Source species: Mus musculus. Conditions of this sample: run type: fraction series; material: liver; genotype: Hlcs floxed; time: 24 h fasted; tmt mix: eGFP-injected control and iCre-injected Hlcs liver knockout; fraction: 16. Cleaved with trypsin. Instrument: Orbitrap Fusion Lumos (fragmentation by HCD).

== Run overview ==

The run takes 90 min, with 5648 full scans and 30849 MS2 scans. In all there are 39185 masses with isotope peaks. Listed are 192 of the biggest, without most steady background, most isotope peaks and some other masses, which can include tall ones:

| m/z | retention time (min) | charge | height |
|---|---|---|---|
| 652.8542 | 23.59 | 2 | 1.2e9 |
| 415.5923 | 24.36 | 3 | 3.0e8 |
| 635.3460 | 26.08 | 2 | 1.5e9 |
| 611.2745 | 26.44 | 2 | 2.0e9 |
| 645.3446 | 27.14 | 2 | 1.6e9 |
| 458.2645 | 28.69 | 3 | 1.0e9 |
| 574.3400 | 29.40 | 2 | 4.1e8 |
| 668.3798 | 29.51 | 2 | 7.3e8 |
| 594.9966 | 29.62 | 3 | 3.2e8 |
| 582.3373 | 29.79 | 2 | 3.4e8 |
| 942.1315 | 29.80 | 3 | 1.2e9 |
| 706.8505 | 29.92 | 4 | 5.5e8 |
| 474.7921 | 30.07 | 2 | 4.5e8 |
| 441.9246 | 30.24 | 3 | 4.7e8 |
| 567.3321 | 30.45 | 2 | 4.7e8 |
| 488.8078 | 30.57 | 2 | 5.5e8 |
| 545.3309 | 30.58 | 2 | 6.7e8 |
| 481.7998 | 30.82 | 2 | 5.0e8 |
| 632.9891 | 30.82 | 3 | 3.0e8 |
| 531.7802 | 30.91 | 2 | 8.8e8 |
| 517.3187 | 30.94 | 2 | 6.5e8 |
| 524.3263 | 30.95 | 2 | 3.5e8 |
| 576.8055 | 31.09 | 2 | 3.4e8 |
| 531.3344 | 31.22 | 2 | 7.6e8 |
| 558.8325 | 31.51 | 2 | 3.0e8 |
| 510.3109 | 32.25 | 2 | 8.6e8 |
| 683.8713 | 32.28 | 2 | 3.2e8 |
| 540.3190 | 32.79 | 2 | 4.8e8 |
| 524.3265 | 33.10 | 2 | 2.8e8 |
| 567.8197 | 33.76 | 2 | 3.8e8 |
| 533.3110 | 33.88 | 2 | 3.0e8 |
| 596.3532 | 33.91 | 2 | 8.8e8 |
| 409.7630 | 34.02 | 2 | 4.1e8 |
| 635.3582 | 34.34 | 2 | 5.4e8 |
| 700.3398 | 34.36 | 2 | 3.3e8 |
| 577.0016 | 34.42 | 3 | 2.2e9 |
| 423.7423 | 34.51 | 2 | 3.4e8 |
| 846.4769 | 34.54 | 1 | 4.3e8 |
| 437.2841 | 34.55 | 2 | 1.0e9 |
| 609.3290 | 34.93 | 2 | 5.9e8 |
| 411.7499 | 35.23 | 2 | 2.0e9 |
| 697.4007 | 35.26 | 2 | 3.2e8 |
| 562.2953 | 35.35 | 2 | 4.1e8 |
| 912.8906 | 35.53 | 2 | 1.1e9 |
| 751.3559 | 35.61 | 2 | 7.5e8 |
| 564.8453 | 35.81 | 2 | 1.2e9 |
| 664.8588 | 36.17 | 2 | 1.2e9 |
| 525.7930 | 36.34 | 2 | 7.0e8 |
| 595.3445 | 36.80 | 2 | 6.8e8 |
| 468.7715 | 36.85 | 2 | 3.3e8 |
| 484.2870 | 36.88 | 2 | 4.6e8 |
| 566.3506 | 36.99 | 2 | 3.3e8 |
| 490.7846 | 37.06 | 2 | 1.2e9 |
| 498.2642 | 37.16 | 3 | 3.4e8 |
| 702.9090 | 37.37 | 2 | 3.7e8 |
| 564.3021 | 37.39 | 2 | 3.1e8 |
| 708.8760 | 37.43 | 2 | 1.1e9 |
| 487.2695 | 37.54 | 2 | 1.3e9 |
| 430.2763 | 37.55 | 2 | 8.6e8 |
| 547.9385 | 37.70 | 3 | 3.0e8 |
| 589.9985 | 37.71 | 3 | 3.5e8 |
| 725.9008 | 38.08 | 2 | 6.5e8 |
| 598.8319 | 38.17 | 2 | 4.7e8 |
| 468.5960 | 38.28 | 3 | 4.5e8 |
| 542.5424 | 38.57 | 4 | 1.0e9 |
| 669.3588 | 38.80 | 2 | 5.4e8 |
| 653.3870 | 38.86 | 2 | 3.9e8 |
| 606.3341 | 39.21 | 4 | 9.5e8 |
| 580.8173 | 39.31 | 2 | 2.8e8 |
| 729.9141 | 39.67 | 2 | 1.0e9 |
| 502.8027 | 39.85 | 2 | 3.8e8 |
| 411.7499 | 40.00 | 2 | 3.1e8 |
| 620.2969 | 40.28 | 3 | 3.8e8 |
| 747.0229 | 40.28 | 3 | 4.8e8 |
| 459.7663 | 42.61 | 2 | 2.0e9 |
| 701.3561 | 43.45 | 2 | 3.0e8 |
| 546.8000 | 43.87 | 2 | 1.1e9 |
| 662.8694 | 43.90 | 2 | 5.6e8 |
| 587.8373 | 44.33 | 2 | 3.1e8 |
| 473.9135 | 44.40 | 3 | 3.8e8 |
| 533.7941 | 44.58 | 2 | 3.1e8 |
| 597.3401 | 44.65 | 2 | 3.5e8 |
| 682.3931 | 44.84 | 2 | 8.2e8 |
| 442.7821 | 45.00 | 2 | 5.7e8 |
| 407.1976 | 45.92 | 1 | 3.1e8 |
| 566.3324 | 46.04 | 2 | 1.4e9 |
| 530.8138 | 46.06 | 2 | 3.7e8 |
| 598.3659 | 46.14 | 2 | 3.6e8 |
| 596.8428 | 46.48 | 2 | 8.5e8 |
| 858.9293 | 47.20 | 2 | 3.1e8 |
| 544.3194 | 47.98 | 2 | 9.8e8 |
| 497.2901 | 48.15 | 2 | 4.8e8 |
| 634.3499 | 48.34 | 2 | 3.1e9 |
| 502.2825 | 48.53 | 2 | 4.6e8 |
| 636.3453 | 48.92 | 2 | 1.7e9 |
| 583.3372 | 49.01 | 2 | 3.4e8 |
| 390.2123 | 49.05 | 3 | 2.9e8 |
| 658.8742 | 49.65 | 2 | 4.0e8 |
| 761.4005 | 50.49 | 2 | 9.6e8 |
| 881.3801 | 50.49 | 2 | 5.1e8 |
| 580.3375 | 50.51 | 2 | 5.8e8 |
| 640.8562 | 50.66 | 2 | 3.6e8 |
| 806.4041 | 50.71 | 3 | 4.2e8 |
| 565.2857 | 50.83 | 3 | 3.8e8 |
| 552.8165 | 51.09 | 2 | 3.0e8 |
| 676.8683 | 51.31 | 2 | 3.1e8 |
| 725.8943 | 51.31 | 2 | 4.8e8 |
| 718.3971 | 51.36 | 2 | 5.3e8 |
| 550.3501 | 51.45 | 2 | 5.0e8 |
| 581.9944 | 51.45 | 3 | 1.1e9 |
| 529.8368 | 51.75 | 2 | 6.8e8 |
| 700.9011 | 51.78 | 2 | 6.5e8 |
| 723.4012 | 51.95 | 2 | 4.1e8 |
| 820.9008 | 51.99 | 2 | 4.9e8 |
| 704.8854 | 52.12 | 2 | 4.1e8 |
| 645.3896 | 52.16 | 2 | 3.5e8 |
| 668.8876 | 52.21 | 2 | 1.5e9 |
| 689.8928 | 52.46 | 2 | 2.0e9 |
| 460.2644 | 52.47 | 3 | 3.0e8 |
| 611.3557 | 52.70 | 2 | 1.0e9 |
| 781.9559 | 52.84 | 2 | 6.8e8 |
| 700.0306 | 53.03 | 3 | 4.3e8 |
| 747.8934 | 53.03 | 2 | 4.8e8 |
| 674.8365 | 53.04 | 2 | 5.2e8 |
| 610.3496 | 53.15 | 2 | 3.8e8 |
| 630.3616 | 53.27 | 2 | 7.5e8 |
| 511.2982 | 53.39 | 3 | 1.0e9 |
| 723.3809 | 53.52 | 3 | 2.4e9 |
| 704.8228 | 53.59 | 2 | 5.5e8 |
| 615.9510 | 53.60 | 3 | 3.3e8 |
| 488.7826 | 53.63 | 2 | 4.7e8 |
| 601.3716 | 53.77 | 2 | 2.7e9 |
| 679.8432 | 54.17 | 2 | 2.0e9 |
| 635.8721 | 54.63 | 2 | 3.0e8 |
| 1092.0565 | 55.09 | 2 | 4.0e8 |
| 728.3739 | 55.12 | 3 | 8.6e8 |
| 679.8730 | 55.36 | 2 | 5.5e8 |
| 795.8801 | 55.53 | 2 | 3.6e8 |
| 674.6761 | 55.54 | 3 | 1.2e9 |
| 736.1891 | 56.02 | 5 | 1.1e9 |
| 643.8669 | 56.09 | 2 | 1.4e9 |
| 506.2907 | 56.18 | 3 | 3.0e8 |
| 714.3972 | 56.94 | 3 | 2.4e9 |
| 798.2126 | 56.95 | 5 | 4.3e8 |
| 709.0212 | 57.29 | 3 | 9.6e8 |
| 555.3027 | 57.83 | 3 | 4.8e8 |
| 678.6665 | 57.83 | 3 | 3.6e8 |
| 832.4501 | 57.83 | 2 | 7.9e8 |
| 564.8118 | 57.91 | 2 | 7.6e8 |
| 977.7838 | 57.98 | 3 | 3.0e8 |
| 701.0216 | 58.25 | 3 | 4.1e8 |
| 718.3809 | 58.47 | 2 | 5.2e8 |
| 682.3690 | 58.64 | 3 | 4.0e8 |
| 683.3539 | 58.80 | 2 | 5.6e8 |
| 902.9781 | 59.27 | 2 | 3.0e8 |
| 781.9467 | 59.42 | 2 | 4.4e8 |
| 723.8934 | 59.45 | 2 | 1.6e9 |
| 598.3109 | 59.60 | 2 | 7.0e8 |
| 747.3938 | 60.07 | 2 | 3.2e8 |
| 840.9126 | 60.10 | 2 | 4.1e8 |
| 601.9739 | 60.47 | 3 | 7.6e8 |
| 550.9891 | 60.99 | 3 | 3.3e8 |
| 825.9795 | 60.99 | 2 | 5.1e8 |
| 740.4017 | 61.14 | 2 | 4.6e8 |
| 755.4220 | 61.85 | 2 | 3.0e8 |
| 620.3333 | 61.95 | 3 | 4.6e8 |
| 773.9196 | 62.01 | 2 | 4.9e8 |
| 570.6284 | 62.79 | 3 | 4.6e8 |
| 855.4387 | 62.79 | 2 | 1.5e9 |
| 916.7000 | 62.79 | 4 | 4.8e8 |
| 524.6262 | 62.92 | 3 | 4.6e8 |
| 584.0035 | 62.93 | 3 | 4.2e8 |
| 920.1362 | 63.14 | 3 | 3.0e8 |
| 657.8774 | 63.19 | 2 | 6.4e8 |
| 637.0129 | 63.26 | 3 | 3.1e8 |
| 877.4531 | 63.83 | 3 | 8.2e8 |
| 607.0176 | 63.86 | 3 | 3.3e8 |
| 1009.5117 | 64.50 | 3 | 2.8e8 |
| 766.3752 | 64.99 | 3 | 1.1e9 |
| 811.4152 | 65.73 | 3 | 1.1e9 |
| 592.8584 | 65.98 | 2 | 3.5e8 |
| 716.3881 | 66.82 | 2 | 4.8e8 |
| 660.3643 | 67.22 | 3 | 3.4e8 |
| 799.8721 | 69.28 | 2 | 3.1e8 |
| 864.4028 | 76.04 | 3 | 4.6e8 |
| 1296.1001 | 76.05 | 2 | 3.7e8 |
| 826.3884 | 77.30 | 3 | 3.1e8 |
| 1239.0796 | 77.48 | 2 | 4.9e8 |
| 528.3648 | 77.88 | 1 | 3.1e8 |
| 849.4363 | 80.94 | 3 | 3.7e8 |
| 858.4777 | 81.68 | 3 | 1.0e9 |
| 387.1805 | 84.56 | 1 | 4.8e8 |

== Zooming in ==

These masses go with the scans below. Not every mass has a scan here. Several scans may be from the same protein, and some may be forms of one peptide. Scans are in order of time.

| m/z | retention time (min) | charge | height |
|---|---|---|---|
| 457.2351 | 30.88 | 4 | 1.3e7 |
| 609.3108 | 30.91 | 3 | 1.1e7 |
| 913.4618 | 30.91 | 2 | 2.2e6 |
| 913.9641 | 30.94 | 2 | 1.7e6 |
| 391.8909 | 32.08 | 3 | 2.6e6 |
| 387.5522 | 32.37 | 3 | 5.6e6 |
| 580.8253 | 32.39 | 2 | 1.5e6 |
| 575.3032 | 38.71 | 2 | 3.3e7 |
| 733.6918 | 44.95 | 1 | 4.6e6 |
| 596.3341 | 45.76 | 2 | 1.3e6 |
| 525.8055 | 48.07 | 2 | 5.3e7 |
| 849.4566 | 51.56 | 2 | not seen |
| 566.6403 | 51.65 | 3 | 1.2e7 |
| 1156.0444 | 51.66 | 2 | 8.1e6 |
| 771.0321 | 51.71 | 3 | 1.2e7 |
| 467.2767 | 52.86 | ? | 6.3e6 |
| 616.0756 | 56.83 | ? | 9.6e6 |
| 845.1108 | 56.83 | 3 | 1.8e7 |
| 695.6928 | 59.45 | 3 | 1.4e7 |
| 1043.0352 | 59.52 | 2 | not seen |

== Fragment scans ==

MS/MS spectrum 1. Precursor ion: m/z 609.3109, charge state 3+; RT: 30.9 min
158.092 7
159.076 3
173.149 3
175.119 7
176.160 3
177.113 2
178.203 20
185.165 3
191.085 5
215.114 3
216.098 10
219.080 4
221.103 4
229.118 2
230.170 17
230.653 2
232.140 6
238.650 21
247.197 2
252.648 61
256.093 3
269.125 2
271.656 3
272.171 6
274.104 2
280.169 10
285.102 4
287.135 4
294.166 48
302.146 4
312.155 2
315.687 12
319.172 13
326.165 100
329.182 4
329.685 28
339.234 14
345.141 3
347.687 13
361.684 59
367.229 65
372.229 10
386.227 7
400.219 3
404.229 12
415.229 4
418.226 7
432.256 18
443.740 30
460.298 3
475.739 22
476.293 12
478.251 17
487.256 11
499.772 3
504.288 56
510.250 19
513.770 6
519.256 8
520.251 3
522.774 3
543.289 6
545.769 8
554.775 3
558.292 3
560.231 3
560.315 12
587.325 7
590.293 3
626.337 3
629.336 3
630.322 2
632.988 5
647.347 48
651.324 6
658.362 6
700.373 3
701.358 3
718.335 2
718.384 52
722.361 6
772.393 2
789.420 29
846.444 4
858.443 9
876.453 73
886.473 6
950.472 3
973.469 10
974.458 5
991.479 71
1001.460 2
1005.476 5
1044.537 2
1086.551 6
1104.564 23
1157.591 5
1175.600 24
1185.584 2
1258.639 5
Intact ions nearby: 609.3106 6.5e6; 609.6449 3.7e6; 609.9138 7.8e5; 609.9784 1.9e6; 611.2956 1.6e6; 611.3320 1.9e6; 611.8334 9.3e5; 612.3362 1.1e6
Shortlist:
  (+229.16)-HHM(+15.99)ALDSAASQLSGR | 99%
Protein: Receptor expression-enhancing protein 6 (Reep6, Q9JM62)
Labelled peaks:
mz,ion
158.092,y1-NH3
159.076,int. SA
175.119,y1
191.085,int. M(+15.99)A-CO
215.114,y2-NH3
216.098,int. SQ
219.080,int. M(+15.99)A
229.118,int. LD
230.170,whole tag
232.140,y2
252.648,b2 2+
256.093,int. DSA-H2O
269.125,int. ASQ-H2O
271.656,y5-H2O 2+
274.104,int. DSA
285.102,int. HM(+15.99)
287.135,int. ASQ
302.146,y3-NH3
319.172,y3
326.165,b3 2+
329.182,int. SQL
339.234,a1
345.141,int. DSAA
361.684,b4 2+
367.229,b1
400.219,int. ASQL
415.229,y4-NH3
418.226,b5 2+
432.256,y4
475.739,b6 2+
476.293,a2
504.288,b2
510.250,b7-H2O 2+
519.256,b7 2+
543.289,y5-NH3
545.769,b8-H2O 2+
554.775,b8 2+
560.315,y5
587.325,b3-CH4SO
590.293,b9 2+
629.336,y6-H2O
630.322,y6-NH3
647.347,y6
651.324,b3
658.362,b4-CH4SO
700.373,y7-H2O
701.358,y7-NH3
718.384,y7
722.361,b4
772.393,y8-NH3
789.420,y8
858.443,y9-H2O
876.453,y9
886.473,b6-CH4SO
950.472,b6
973.469,y10-H2O
974.458,y10-NH3
991.479,y10
1044.537,b8-CH4SO
1086.551,y11-H2O
1104.564,y11
1157.591,y12-H2O
1175.600,y12
1258.639,y13-CH4SO

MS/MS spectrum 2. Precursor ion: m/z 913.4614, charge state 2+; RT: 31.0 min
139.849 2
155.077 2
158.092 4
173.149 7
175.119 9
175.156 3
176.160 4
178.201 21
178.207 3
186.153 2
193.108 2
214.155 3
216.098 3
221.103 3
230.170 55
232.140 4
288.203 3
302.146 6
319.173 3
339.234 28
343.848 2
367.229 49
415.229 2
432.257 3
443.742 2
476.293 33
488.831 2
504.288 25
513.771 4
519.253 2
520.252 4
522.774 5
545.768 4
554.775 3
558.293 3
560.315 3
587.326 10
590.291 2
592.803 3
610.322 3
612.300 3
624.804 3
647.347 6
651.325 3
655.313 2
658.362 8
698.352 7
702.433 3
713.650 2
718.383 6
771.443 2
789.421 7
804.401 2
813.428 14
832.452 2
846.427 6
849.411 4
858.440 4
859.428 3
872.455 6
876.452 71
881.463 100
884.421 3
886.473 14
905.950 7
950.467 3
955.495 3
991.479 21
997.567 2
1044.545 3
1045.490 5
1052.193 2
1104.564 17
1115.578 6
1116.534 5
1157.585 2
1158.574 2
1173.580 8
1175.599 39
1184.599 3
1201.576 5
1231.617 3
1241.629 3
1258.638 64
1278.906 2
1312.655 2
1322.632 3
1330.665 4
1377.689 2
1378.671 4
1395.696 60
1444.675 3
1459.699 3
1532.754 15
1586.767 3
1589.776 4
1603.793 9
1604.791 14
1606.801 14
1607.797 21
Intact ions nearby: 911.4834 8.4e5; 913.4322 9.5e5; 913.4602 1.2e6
Same neutral mass as scan 1, at another charge and at about the same time. The peaks in common include that scan's y5, y6, y7, y8, y9, y10, y11 and y12.
Shortlist:
  (+229.16)-HHM(+15.99)ALDSAASQLSGR | 99%
Protein: Receptor expression-enhancing protein 6 (Reep6, Q9JM62)
Labelled peaks:
mz,ion
158.092,y1-NH3
175.119,y1
230.170,whole tag
232.140,y2
302.146,y3-NH3
319.173,y3
339.234,a1
367.229,b1
415.229,y4-NH3
432.257,y4
476.293,a2
504.288,b2
519.253,b7 2+
545.768,b8-H2O 2+
554.775,b8 2+
560.315,y5
587.326,b3-CH4SO
590.291,b9 2+
624.804,b10-H2O 2+
647.347,y6
651.325,b3
658.362,b4-CH4SO
718.383,y7
771.443,b5-CH4SO
789.421,y8
858.440,y9-H2O
859.428,y9-NH3
876.452,y9
881.463,precursor-CH4SO 2+
886.473,b6-CH4SO
950.467,b6
991.479,y10
1044.545,b8-CH4SO
1104.564,y11
1115.578,b9-CH4SO
1157.585,y12-H2O
1158.574,y12-NH3
1175.599,y12
1258.638,y13-CH4SO
1322.632,y13
1330.665,b11-CH4SO
1395.696,y14-CH4SO
1459.699,y14

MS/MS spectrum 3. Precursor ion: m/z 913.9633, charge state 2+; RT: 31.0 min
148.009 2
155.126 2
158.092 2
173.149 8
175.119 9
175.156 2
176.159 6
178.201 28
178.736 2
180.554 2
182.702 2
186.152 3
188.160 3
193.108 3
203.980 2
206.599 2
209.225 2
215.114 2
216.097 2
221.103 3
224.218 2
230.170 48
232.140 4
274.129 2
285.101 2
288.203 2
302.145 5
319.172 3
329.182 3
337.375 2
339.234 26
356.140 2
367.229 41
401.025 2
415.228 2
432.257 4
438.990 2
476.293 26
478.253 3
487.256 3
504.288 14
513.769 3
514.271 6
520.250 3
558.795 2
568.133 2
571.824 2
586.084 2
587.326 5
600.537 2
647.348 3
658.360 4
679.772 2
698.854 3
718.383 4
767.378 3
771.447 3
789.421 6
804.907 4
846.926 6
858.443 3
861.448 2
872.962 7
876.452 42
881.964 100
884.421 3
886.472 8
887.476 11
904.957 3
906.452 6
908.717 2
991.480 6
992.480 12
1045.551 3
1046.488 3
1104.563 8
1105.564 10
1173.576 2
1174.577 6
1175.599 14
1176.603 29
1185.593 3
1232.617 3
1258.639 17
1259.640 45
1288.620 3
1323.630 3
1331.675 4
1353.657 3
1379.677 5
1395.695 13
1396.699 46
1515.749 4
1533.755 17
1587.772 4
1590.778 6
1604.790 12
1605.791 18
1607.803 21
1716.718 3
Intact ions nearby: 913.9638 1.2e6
Shortlist:
  (+229.16)-HHM(+15.99)ALDSAASQLSGR as its M+1 isotope | 99%
Protein: Receptor expression-enhancing protein 6 (Reep6, Q9JM62)
Labelled peaks:
mz,ion
158.092,y1-NH3
175.119,y1
215.114,y2-NH3
230.170,whole tag
232.140,y2
302.145,y3-NH3
319.172,y3
329.182,int. SQL
339.234,a1
356.140,int. HM(+15.99)A
367.229,b1
415.228,y4-NH3
432.257,y4
476.293,a2
504.288,b2
587.326,b3-CH4SO
647.348,y6
658.360,b4-CH4SO
718.383,y7
771.447,b5-CH4SO
789.421,y8
858.443,y9-H2O
876.452,y9
886.472,b6-CH4SO
887.476,b6-CH4SO iso1
991.480,y10
992.480,y10 iso1
1104.563,y11
1105.564,y11 iso1
1175.599,y12
1176.603,y12 iso1
1258.639,y13-CH4SO
1259.640,y13-CH4SO iso1
1395.695,y14-CH4SO
1396.699,y14-CH4SO iso1

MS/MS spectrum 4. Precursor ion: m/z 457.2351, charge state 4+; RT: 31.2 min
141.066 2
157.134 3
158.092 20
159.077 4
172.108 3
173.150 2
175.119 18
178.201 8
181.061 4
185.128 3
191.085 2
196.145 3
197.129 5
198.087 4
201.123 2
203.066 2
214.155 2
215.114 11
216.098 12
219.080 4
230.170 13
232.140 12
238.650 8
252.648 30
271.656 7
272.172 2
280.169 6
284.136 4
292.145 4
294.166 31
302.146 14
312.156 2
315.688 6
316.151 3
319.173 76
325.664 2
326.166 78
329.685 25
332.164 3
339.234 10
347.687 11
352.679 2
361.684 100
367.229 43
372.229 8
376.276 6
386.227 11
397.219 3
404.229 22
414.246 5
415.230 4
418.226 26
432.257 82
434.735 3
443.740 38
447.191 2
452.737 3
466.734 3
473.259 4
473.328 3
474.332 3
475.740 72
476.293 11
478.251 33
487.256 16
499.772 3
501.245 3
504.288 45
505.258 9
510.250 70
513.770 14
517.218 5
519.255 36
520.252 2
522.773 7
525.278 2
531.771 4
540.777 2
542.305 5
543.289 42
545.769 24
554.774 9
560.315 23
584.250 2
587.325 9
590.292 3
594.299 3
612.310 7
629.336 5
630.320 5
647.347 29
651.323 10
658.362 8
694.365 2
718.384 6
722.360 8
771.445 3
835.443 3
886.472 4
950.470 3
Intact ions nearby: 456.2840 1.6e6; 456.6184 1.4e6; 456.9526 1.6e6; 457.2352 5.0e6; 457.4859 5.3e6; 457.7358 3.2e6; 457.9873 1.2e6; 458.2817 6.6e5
The same neutral mass as scan 1, in a different charge state and at about the same time. Recurring here: that scan's b9 2+, y1, y2, y3, y4, y5, y6 and y7.
Shortlist:
  (+229.16)-HHM(+15.99)ALDSAASQLSGR | 99%
Protein: Receptor expression-enhancing protein 6 (Reep6, Q9JM62)
Labelled peaks:
mz,ion
141.066,int. SA-H2O
157.134,int. AL-CO
158.092,y1-NH3
159.077,int. SA
175.119,y1
185.128,int. AL
191.085,int. M(+15.99)A-CO
198.087,int. SQ-H2O
201.123,int. LS
203.066,int. DS
215.114,y2-NH3
216.098,int. SQ
219.080,int. M(+15.99)A
230.170,whole tag
232.140,y2
252.648,b2 2+
271.656,y5-H2O 2+
302.146,y3-NH3
316.151,int. LDS
319.173,y3
326.166,b3 2+
332.164,int. M(+15.99)AL
339.234,a1
352.679,b4-H2O 2+
361.684,b4 2+
367.229,b1
414.246,y4-H2O
415.230,y4-NH3
418.226,b5 2+
432.257,y4
447.191,int. M(+15.99)ALD
452.737,precursor-H2O 4+
466.734,b6-H2O 2+
475.740,b6 2+
476.293,a2
504.288,b2
510.250,b7-H2O 2+
519.255,b7 2+
542.305,y5-H2O
543.289,y5-NH3
545.769,b8-H2O 2+
554.774,b8 2+
560.315,y5
587.325,b3-CH4SO
590.292,b9 2+
629.336,y6-H2O
630.320,y6-NH3
647.347,y6
651.323,b3
658.362,b4-CH4SO
694.365,a4
718.384,y7
722.360,b4
771.445,b5-CH4SO
835.443,b5
886.472,b6-CH4SO
950.470,b6

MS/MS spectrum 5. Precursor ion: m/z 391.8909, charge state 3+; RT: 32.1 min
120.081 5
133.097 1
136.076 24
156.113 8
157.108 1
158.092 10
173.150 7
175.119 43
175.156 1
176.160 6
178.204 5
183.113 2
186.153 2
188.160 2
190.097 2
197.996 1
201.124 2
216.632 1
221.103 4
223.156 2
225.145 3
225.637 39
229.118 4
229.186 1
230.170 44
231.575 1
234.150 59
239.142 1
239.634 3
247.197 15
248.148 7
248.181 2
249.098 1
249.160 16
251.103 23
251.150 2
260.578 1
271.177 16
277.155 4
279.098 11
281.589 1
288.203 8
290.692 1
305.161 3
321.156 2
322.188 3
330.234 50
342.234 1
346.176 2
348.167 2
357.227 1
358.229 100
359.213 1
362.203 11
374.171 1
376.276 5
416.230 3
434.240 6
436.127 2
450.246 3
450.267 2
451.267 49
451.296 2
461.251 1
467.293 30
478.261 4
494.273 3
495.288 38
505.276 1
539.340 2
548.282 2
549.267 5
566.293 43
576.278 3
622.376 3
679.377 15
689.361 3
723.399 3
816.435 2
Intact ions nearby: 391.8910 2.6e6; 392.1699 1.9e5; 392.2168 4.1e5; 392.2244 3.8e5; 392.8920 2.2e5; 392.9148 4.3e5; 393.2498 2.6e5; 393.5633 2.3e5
Shortlist:
  (+229.16)-QHLDYIR | 99%
Protein: Trans-L-3-hydroxyproline dehydratase (L3hypdh, Q9CXA2)
Labelled peaks:
mz,ion
136.076,imm. Y
157.108,y1-H2O
158.092,y1-NH3
175.119,y1
201.124,int. LD-CO
223.156,int. HL-CO
229.118,int. LD
230.170,whole tag
239.142,b2-H2O 2+
239.634,b2-NH3 2+
248.148,b2 2+
249.160,int. YI-CO
251.103,int. DY-CO
251.150,int. HL
271.177,y2-NH3
277.155,int. YI
279.098,int. DY
288.203,y2
330.234,a1
358.229,b1
362.203,b4 2+
434.240,y3-NH3
451.267,y3
467.293,a2
478.261,b2-NH3
495.288,b2
548.282,y4-H2O
549.267,y4-NH3
566.293,y4
679.377,y5
723.399,b4
816.435,y6

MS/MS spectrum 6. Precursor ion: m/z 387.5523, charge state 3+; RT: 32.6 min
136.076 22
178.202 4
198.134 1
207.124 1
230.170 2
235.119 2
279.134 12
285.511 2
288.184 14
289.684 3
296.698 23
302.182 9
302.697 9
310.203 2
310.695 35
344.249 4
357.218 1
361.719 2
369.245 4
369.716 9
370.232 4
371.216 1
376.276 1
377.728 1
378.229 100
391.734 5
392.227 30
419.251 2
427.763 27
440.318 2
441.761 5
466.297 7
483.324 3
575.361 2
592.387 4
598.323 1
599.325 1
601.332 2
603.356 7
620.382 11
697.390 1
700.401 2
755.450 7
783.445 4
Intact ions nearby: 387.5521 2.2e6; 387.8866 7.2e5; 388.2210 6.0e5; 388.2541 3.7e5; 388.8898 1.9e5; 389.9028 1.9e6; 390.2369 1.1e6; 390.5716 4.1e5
Shortlist:
  (+229.16)-RPHYVPY | 85%
Protein: Hepatic sodium/bile acid cotransporter (Slc10a1, O08705)
Labelled peaks:
mz,ion
136.076,imm. Y
230.170,whole tag
279.134,y2
302.182,b3-NH3 2+
310.695,b3 2+
392.227,b4 2+
441.761,b5 2+
466.297,b2-NH3
483.324,b2
592.387,a3
603.356,b3-NH3
620.382,b3
755.450,a4
783.445,b4

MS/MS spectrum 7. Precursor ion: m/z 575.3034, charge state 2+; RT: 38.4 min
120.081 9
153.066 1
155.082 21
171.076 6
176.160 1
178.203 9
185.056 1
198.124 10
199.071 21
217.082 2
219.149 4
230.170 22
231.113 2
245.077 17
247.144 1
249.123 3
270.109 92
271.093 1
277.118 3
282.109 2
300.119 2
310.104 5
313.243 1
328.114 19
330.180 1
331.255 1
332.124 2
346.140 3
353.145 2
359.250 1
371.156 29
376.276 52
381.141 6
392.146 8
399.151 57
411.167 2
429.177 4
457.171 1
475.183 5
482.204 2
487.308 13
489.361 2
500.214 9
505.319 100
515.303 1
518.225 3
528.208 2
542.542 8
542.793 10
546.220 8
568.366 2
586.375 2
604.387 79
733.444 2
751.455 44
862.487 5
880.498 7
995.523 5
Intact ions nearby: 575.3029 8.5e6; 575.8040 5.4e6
Shortlist:
  FEDGPDLK(+229.16) | 95%
Protein: Sorting nexin 7 (Snx7, F8WI30)
Labelled peaks:
mz,ion
120.081,imm. F
230.170,whole tag
249.123,a2
270.109,int. DGP
277.118,b2
359.250,y1-NH3
376.276,y1
392.146,b3
399.151,int. EDGP
489.361,y2
518.225,a5
528.208,b5-H2O
546.220,b5
586.375,y3-H2O
604.387,y3

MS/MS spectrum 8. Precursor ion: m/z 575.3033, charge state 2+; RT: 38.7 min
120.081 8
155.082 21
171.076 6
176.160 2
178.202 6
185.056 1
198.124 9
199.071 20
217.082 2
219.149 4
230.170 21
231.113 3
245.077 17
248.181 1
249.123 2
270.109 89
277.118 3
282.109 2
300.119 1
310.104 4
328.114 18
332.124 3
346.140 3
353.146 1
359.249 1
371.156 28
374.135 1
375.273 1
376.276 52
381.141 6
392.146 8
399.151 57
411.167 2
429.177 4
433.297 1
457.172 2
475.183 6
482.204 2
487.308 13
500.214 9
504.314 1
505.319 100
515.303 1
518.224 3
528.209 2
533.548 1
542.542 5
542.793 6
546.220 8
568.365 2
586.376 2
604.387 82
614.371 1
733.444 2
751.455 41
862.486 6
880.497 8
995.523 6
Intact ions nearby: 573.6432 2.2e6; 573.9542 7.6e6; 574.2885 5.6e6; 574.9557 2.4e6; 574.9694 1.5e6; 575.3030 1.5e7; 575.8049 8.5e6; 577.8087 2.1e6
The same precursor as scan 7 and at about the same time. Shared peaks include scan 7's b2, b3, b5, y1 and y3.
Shortlist:
  FEDGPDLK(+229.16) | 80%
Protein: Sorting nexin 7 (Snx7, F8WI30), if the peptide is right
Labelled peaks:
mz,ion
120.081,imm. F
230.170,whole tag
249.123,a2
270.109,int. DGP
277.118,b2
359.249,y1-NH3
374.135,b3-H2O
376.276,y1
392.146,b3
399.151,int. EDGP
518.224,a5
528.209,b5-H2O
546.220,b5
586.376,y3-H2O
604.387,y3

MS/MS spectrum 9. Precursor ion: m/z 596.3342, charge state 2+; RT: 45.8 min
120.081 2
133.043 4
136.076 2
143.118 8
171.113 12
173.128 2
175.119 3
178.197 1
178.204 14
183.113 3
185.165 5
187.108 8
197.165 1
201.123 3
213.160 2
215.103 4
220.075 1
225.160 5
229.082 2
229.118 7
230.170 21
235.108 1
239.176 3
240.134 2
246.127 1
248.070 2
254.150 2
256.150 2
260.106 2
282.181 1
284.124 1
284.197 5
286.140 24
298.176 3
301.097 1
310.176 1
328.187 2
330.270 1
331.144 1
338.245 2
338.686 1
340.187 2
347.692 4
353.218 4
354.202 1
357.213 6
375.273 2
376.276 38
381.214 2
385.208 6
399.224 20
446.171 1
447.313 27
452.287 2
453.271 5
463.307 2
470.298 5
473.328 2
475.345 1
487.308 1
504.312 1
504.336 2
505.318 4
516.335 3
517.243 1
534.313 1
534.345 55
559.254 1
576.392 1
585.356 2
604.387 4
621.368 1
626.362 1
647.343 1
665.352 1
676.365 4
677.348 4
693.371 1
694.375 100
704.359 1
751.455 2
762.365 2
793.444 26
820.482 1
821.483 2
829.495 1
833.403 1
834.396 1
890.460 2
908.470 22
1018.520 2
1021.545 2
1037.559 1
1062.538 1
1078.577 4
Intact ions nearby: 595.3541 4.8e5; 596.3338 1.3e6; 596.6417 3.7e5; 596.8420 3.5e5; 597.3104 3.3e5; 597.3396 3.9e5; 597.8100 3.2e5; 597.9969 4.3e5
Shortlist:
  LGLDVC(+57.02)SAK(+229.16) | 99%
Protein: Trans-L-3-hydroxyproline dehydratase (L3hypdh, Q9CXA2)
Labelled peaks:
mz,ion
133.043,imm. C(cam)
143.118,a2
171.113,b2
187.108,int. DV-CO
201.123,int. LD-CO
215.103,int. DV
220.075,int. C(+57.02)S-CO
229.118,int. LD
230.170,whole tag
248.070,int. C(+57.02)S
260.106,int. VC(+57.02)
284.197,b3
286.140,int. GLD
328.187,int. LDV
338.686,y4-H2O 2+
347.692,y4 2+
376.276,y1
381.214,b4-H2O
385.208,int. GLDV
399.224,b4
447.313,y2
516.335,y3-H2O
534.345,y3
676.365,y4-H2O
677.348,y4-NH3
694.375,y4
793.444,y5
890.460,y6-H2O
908.470,y6
1078.577,y8

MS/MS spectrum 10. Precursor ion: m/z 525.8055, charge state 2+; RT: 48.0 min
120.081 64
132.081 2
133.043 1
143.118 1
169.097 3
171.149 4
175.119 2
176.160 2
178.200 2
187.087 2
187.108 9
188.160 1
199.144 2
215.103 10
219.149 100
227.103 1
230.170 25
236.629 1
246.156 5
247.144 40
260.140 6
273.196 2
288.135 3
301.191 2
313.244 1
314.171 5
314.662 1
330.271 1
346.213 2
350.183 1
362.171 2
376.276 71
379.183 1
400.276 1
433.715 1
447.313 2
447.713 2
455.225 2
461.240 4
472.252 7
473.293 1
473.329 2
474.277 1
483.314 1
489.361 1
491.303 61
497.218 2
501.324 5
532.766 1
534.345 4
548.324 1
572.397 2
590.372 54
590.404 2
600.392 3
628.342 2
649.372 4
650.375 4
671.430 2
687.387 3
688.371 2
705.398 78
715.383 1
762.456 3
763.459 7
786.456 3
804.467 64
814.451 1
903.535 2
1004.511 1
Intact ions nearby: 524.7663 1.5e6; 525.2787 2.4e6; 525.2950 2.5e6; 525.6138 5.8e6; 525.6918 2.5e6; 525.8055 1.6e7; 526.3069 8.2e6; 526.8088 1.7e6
Shortlist:
  FVVDVDK(+229.16) | 99%
Protein: 26S proteasome regulatory subunit 8 (Psmc5, P62196)
Labelled peaks:
mz,ion
120.081,imm. F
171.149,int. VV-CO
187.108,int. VD-CO
199.144,int. VV
215.103,int. VD
219.149,a2
230.170,whole tag
247.144,b2
314.171,int. VVD
346.213,b3
376.276,y1
461.240,b4
473.293,y2-H2O
474.277,y2-NH3
491.303,y2
590.372,y3
687.387,y4-H2O
688.371,y4-NH3
705.398,y4
786.456,y5-H2O
804.467,y5
903.535,y6

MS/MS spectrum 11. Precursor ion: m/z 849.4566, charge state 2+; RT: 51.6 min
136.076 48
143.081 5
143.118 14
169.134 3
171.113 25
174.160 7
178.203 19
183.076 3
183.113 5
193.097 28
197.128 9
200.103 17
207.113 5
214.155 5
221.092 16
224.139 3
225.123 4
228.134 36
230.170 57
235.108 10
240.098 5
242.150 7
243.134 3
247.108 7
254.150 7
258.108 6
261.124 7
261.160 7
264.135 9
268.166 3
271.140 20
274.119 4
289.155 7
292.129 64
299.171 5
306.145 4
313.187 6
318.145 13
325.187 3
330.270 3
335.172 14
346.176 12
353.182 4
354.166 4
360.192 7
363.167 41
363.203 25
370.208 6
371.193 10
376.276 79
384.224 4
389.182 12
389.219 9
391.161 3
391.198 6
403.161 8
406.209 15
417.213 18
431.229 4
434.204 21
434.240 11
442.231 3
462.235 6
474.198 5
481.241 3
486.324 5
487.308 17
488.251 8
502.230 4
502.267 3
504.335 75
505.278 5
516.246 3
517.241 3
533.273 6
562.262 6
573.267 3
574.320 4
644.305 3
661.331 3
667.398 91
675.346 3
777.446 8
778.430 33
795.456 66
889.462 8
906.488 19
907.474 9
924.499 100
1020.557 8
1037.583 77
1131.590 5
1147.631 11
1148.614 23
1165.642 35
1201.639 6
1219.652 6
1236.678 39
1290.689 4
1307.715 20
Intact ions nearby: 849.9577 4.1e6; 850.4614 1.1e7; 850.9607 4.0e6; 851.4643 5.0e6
Shortlist:
  VAGYAAQLEQYQK(+229.16) | 99%
Protein: Alpha-soluble NSF attachment protein (Napa, Q9DB05)
Labelled peaks:
mz,ion
136.076,imm. Y
143.081,int. AA
143.118,a2
171.113,b2
193.097,int. GY-CO
200.103,int. AQ
207.113,int. YA-CO
214.155,int. QL-CO
221.092,int. GY
225.123,int. LE-H2O
228.134,b3
230.170,whole tag
235.108,int. YA
240.098,int. EQ-H2O
242.150,int. QL
243.134,int. LE
258.108,int. EQ
264.135,int. QY-CO
271.140,int. AAQ
292.129,int. QY
306.145,int. YAA
313.187,int. AQL
353.182,int. QLE-H2O
363.167,int. AGYA
363.203,a4
371.193,int. QLE
376.276,y1
384.224,int. AAQL
391.198,b4
434.204,int. YAAQ
434.240,a5
442.231,int. AQLE
462.235,b5
486.324,y2-H2O
487.308,y2-NH3
504.335,y2
505.278,a6
533.273,b6
574.320,y7-H2O 2+
644.305,b7-NH3
661.331,b7
667.398,y3
777.446,y4-H2O
778.430,y4-NH3
795.456,y4
906.488,y5-H2O
907.474,y5-NH3
924.499,y5
1020.557,y6-NH3
1037.583,y6
1147.631,y7-H2O
1148.614,y7-NH3
1165.642,y7
1219.652,y8-NH3
1236.678,y8
1290.689,y9-NH3
1307.715,y9

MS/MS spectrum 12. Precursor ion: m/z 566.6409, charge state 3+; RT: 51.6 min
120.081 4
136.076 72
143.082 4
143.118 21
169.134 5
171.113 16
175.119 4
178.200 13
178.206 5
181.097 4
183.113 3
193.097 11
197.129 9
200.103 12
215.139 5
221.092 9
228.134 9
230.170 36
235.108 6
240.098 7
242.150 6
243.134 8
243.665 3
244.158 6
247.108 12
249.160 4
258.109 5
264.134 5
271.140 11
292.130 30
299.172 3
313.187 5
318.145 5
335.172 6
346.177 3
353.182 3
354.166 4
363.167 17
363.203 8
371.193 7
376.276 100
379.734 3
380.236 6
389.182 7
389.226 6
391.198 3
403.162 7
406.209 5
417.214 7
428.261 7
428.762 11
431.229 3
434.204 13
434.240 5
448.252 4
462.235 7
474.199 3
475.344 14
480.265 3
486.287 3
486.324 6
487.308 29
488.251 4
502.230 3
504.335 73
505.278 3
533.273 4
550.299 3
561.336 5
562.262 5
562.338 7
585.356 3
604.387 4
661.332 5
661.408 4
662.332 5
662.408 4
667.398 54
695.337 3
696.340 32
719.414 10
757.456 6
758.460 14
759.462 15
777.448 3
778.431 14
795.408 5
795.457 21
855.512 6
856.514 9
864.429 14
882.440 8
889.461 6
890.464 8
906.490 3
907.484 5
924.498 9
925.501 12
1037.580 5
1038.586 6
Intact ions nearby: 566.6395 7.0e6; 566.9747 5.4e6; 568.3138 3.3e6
Same neutral mass as scan 11, in a different charge state and at about the same time. Shared peaks include that scan's b6, b7, y1, y2, y3, y4, y5 and y6.
Shortlist:
  VAGYAAQLEQYQK(+229.16) | 99%
Protein: Alpha-soluble NSF attachment protein (Napa, Q9DB05)
Labelled peaks:
mz,ion
136.076,imm. Y
143.082,int. AA
143.118,a2
171.113,b2
193.097,int. GY-CO
200.103,int. AQ
215.139,int. LE-CO
221.092,int. GY
228.134,b3
230.170,whole tag
235.108,int. YA
240.098,int. EQ-H2O
242.150,int. QL
243.134,int. LE
244.158,y2-NH3 2+
258.109,int. EQ
264.134,int. QY-CO
271.140,int. AAQ
292.130,int. QY
313.187,int. AQL
353.182,int. QLE-H2O
363.167,int. AGYA
363.203,a4
371.193,int. QLE
376.276,y1
391.198,b4
434.204,int. YAAQ
434.240,a5
462.235,b5
486.324,y2-H2O
487.308,y2-NH3
504.335,y2
505.278,a6
533.273,b6
661.332,b7
667.398,y3
777.448,y4-H2O
778.431,y4-NH3
795.457,y4
906.490,y5-H2O
924.498,y5
1037.580,y6

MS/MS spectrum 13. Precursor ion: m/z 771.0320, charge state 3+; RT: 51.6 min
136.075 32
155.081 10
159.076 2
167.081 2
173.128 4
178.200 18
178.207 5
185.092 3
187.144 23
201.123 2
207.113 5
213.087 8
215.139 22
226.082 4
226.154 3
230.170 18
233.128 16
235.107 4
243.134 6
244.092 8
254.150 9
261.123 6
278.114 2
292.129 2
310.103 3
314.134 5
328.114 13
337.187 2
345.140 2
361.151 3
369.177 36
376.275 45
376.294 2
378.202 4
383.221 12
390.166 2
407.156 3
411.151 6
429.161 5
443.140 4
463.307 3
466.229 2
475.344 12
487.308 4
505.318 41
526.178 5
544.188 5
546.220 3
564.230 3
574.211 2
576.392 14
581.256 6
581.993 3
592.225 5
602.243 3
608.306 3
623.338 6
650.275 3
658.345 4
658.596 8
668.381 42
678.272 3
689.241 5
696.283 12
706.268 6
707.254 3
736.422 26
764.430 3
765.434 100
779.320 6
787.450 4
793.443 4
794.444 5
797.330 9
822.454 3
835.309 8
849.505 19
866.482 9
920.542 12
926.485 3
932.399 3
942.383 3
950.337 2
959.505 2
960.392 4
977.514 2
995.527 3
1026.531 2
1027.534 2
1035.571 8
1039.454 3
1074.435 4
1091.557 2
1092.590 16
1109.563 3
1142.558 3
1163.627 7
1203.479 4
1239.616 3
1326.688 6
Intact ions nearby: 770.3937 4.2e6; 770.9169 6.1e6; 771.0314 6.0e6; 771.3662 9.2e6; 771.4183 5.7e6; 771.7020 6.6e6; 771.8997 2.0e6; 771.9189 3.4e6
Shortlist:
  IEPGVDPDDTYNETPYEK(+229.16) | 99%
Protein: Aminopeptidase B (Rnpep, Q8VCT3)
Labelled peaks:
mz,ion
136.075,imm. Y
215.139,a2
230.170,whole tag
243.134,b2
254.150,int. PGV
328.114,int. DPD
345.140,int. NET
369.177,int. PGVD
376.275,y1
383.221,y4 2+
390.166,int. PYE
407.156,int. YNE
429.161,int. PDDT
443.140,int. DPDD
466.229,int. PGVDP
487.308,y2-H2O
505.318,y2
581.256,int. PGVDPD
592.225,int. PDDTY
668.381,y3
706.268,int. PDDTYN
765.434,y4
866.482,y5
977.514,y6-H2O
995.527,y6
1039.454,b10
1091.557,y7-H2O
1109.563,y7

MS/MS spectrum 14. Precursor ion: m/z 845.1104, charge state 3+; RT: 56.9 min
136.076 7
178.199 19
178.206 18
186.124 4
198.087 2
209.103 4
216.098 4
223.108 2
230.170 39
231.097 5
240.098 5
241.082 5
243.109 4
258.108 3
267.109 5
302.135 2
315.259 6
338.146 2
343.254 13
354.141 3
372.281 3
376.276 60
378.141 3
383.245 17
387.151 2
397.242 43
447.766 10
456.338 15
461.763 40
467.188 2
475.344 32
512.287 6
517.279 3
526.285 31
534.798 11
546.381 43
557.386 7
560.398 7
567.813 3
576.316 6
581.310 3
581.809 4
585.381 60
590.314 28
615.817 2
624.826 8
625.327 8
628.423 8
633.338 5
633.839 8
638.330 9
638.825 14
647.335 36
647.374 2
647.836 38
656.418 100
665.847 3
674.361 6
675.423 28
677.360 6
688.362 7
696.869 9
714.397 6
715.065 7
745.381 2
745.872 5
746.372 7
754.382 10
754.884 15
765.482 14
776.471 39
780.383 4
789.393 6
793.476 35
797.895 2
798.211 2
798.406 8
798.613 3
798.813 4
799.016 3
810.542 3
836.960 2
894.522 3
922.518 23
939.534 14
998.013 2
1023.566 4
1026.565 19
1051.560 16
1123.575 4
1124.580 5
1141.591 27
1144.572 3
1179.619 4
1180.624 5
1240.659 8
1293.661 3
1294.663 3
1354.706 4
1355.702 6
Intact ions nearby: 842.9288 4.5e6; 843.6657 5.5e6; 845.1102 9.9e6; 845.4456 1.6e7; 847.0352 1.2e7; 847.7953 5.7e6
Shortlist:
  (+229.16)-LLEAHEEQNVDSYTEAVK(+229.16) | 99%
Protein: Alpha-soluble NSF attachment protein (Napa, Q9DB05)
Labelled peaks:
mz,ion
136.076,imm. Y
209.103,int. AH
230.170,whole tag
231.097,int. TE
240.098,int. EQ-H2O
243.109,int. QN
258.108,int. EQ
267.109,int. HE
302.135,int. VDS
315.259,a1
338.146,int. EAH
343.254,b1
376.276,y1
387.151,int. EEQ
397.242,b5 2+
456.338,b2
461.763,b6 2+
467.188,int. EAHE
475.344,y2
517.279,b7-H2O 2+
526.285,b7 2+
546.381,y3
557.386,a3
581.310,b8-H2O 2+
581.809,b8-H2O 2+ iso1
585.381,b3
590.314,b8 2+
628.423,a4
638.330,b9-H2O 2+
638.825,b9-NH3 2+
647.335,b9 2+
647.836,b9 2+ iso1
656.418,b4
675.423,y4
688.362,b10-NH3 2+
696.869,b10 2+
745.381,b11-H2O 2+
745.872,b11-NH3 2+
746.372,b11-NH3 2+ iso1
754.382,b11 2+
754.884,b11 2+ iso1
765.482,a5
776.471,y5
789.393,b12-NH3 2+
793.476,b5
797.895,b12 2+
894.522,a6
922.518,b6
939.534,y6
1023.566,a7
1026.565,y7
1051.560,b7
1123.575,y8-H2O
1141.591,y8
1179.619,b8
1180.624,b8 iso1
1240.659,y9
1293.661,b9
1294.663,b9 iso1
1354.706,y10
1355.702,y10 iso1

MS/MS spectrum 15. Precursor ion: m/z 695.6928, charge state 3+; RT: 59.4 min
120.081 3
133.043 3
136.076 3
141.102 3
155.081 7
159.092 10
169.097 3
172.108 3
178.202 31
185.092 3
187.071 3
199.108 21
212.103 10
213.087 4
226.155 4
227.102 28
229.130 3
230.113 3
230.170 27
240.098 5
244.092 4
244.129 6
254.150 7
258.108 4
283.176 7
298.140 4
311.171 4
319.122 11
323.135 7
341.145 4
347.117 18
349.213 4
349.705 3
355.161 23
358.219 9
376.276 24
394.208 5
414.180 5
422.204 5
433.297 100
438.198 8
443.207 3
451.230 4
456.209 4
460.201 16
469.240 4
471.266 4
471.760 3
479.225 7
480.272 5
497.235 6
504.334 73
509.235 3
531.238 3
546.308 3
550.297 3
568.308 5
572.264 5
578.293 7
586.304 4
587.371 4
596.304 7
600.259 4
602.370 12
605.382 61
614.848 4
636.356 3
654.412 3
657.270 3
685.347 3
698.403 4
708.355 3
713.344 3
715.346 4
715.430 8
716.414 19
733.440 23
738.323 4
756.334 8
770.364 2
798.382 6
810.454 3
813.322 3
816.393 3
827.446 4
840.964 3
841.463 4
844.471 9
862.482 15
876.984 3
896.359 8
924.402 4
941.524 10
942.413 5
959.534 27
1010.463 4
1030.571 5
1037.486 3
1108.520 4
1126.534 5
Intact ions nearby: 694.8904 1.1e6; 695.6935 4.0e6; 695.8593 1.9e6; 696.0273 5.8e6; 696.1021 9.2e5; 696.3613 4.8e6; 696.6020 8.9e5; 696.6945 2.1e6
Shortlist:
  VGEGPGVC(+57.02)WLAPEQTAGK(+229.16) | 99%
Protein: Aminopeptidase B (Rnpep, Q8VCT3)
Labelled peaks:
mz,ion
133.043,imm. C(cam)
141.102,int. AP-CO
155.081,int. GP
159.092,imm. W
169.097,int. AP
187.071,int. GE
199.108,int. PE-CO
212.103,int. GPG
227.102,int. PE
230.113,int. QT
230.170,whole tag
240.098,int. EQ-H2O
244.092,int. GEG
254.150,int. PGV
258.108,int. EQ
298.140,int. APE
311.171,int. GPGV
319.122,int. C(+57.02)W-CO
341.145,int. GEGP
347.117,int. C(+57.02)W
355.161,int. PEQ
358.219,y5-H2O 2+
376.276,y1
414.180,int. PGVC(+57.02)
422.204,b5-H2O
433.297,y2
456.209,int. PEQT
460.201,int. C(+57.02)WL
469.240,a6
471.266,y7-H2O 2+
471.760,y7-NH3 2+
479.225,b6-H2O
480.272,y7 2+
497.235,b6
504.334,y3
531.238,int. C(+57.02)WLA
568.308,a7
578.293,b7-H2O
587.371,y4-H2O
596.304,b7
600.259,int. PGVC(+57.02)W
605.382,y4
713.344,int. PGVC(+57.02)WL
715.430,y5-H2O
716.414,y5-NH3
733.440,y5
738.323,b8-H2O
756.334,b8
844.471,y6-H2O
862.482,y6
924.402,b9-H2O
941.524,y7-H2O
942.413,b9
959.534,y7
1030.571,y8
1037.486,b10-H2O
1108.520,b11-H2O
1126.534,b11

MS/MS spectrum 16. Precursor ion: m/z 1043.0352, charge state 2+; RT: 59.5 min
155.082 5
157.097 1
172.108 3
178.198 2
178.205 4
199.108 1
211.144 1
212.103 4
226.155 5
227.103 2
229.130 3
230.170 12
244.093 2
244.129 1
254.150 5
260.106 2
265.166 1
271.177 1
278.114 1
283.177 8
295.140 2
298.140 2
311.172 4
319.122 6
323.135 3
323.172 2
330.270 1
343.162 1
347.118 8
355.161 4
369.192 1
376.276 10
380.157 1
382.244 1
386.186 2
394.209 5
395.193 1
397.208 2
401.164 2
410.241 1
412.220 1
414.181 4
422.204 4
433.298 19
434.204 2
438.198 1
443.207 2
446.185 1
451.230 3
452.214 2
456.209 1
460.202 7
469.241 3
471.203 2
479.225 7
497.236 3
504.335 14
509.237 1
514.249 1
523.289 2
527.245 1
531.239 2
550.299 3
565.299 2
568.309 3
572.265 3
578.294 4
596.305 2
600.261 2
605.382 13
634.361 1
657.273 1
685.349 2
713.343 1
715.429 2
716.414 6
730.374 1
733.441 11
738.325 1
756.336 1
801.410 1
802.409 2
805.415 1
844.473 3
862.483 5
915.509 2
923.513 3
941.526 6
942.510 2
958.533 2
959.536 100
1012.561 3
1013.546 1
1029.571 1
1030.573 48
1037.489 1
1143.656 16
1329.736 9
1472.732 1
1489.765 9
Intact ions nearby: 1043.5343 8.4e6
Same neutral mass as scan 15, at another charge and at about the same time. Recurring here: that scan's y1, y2, y3, y4, y5, y6, y7 and y8.
Shortlist:
  VGEGPGVC(+57.02)WLAPEQTAGK(+229.16) | 99%
Protein: Aminopeptidase B (Rnpep, Q8VCT3)
Labelled peaks:
mz,ion
155.082,int. GP
157.097,b2
199.108,int. PE-CO
212.103,int. GPG
227.103,int. PE
230.170,whole tag
244.093,int. GEG
254.150,int. PGV
260.106,int. VC(+57.02)
298.140,int. APE
311.172,int. GPGV
319.122,int. C(+57.02)W-CO
343.162,b4
347.118,int. C(+57.02)W
355.161,int. PEQ
376.276,y1
414.181,int. PGVC(+57.02)
422.204,b5-H2O
433.298,y2
446.185,int. VC(+57.02)W
456.209,int. PEQT
460.202,int. C(+57.02)WL
469.241,a6
479.225,b6-H2O
497.236,b6
504.335,y3
527.245,int. PEQTA
531.239,int. C(+57.02)WLA
568.309,a7
578.294,b7-H2O
596.305,b7
600.261,int. PGVC(+57.02)W
605.382,y4
713.343,int. PGVC(+57.02)WL
715.429,y5-H2O
716.414,y5-NH3
733.441,y5
738.325,b8-H2O
756.336,b8
844.473,y6-H2O
862.483,y6
941.526,y7-H2O
942.510,y7-NH3
959.536,y7
1012.561,y8-H2O
1013.546,y8-NH3
1030.573,y8
1037.489,b10-H2O
1143.656,y9
1329.736,y10
1472.732,y11-NH3
1489.765,y11

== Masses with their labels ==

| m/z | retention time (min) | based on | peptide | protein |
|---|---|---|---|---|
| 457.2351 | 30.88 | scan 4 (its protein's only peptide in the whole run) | (+229.16)-HHM(+15.99)ALDSAASQLSGR | Reep6 (rests on one peptide) |
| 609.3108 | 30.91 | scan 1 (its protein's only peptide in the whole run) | (+229.16)-HHM(+15.99)ALDSAASQLSGR | Reep6 (rests on one peptide) |
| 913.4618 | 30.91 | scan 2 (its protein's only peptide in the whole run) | (+229.16)-HHM(+15.99)ALDSAASQLSGR | Reep6 (rests on one peptide) |
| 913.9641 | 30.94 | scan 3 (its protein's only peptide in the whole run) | (+229.16)-HHM(+15.99)ALDSAASQLSGR as its M+1 isotope | Reep6 (rests on one peptide) |
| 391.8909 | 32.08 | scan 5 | (+229.16)-QHLDYIR | L3hypdh |
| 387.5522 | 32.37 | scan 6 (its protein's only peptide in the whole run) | (+229.16)-RPHYVPY | Slc10a1 (rests on one peptide) |
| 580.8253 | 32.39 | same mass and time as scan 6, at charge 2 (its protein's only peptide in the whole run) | (+229.16)-RPHYVPY | Slc10a1 (rests on one peptide) |
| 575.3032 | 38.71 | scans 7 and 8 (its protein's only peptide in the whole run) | FEDGPDLK(+229.16) | Snx7 (rests on one peptide) |
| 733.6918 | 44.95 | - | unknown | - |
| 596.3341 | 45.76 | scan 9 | LGLDVC(+57.02)SAK(+229.16) | L3hypdh |
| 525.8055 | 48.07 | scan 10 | FVVDVDK(+229.16) | Psmc5 |
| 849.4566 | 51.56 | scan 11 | VAGYAAQLEQYQK(+229.16) | Napa |
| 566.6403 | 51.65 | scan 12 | VAGYAAQLEQYQK(+229.16) | Napa |
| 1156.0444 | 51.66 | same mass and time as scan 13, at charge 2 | IEPGVDPDDTYNETPYEK(+229.16) | Rnpep |
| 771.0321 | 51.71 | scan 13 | IEPGVDPDDTYNETPYEK(+229.16) | Rnpep |
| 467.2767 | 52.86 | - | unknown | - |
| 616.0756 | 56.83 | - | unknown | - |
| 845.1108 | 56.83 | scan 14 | (+229.16)-LLEAHEEQNVDSYTEAVK(+229.16) | Napa |
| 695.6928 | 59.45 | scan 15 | VGEGPGVC(+57.02)WLAPEQTAGK(+229.16) | Rnpep |
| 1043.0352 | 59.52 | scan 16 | VGEGPGVC(+57.02)WLAPEQTAGK(+229.16) | Rnpep |

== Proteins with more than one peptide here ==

- Scans 5 and 9: 2 peptides of Trans-L-3-hydroxyproline dehydratase (L3hypdh, Q9CXA2). These scans cover residues 56-62 and 200-208 of its 354 residues.
- Scans 11, 12 and 14: 2 peptides of Alpha-soluble NSF attachment protein (Napa, Q9DB05). These scans cover residues 168-180 and 247-264 of its 295 residues.
- Scans 13, 15 and 16: 2 peptides of Aminopeptidase B (Rnpep, Q8VCT3). These scans cover residues 144-161 and 399-416 of its 650 residues.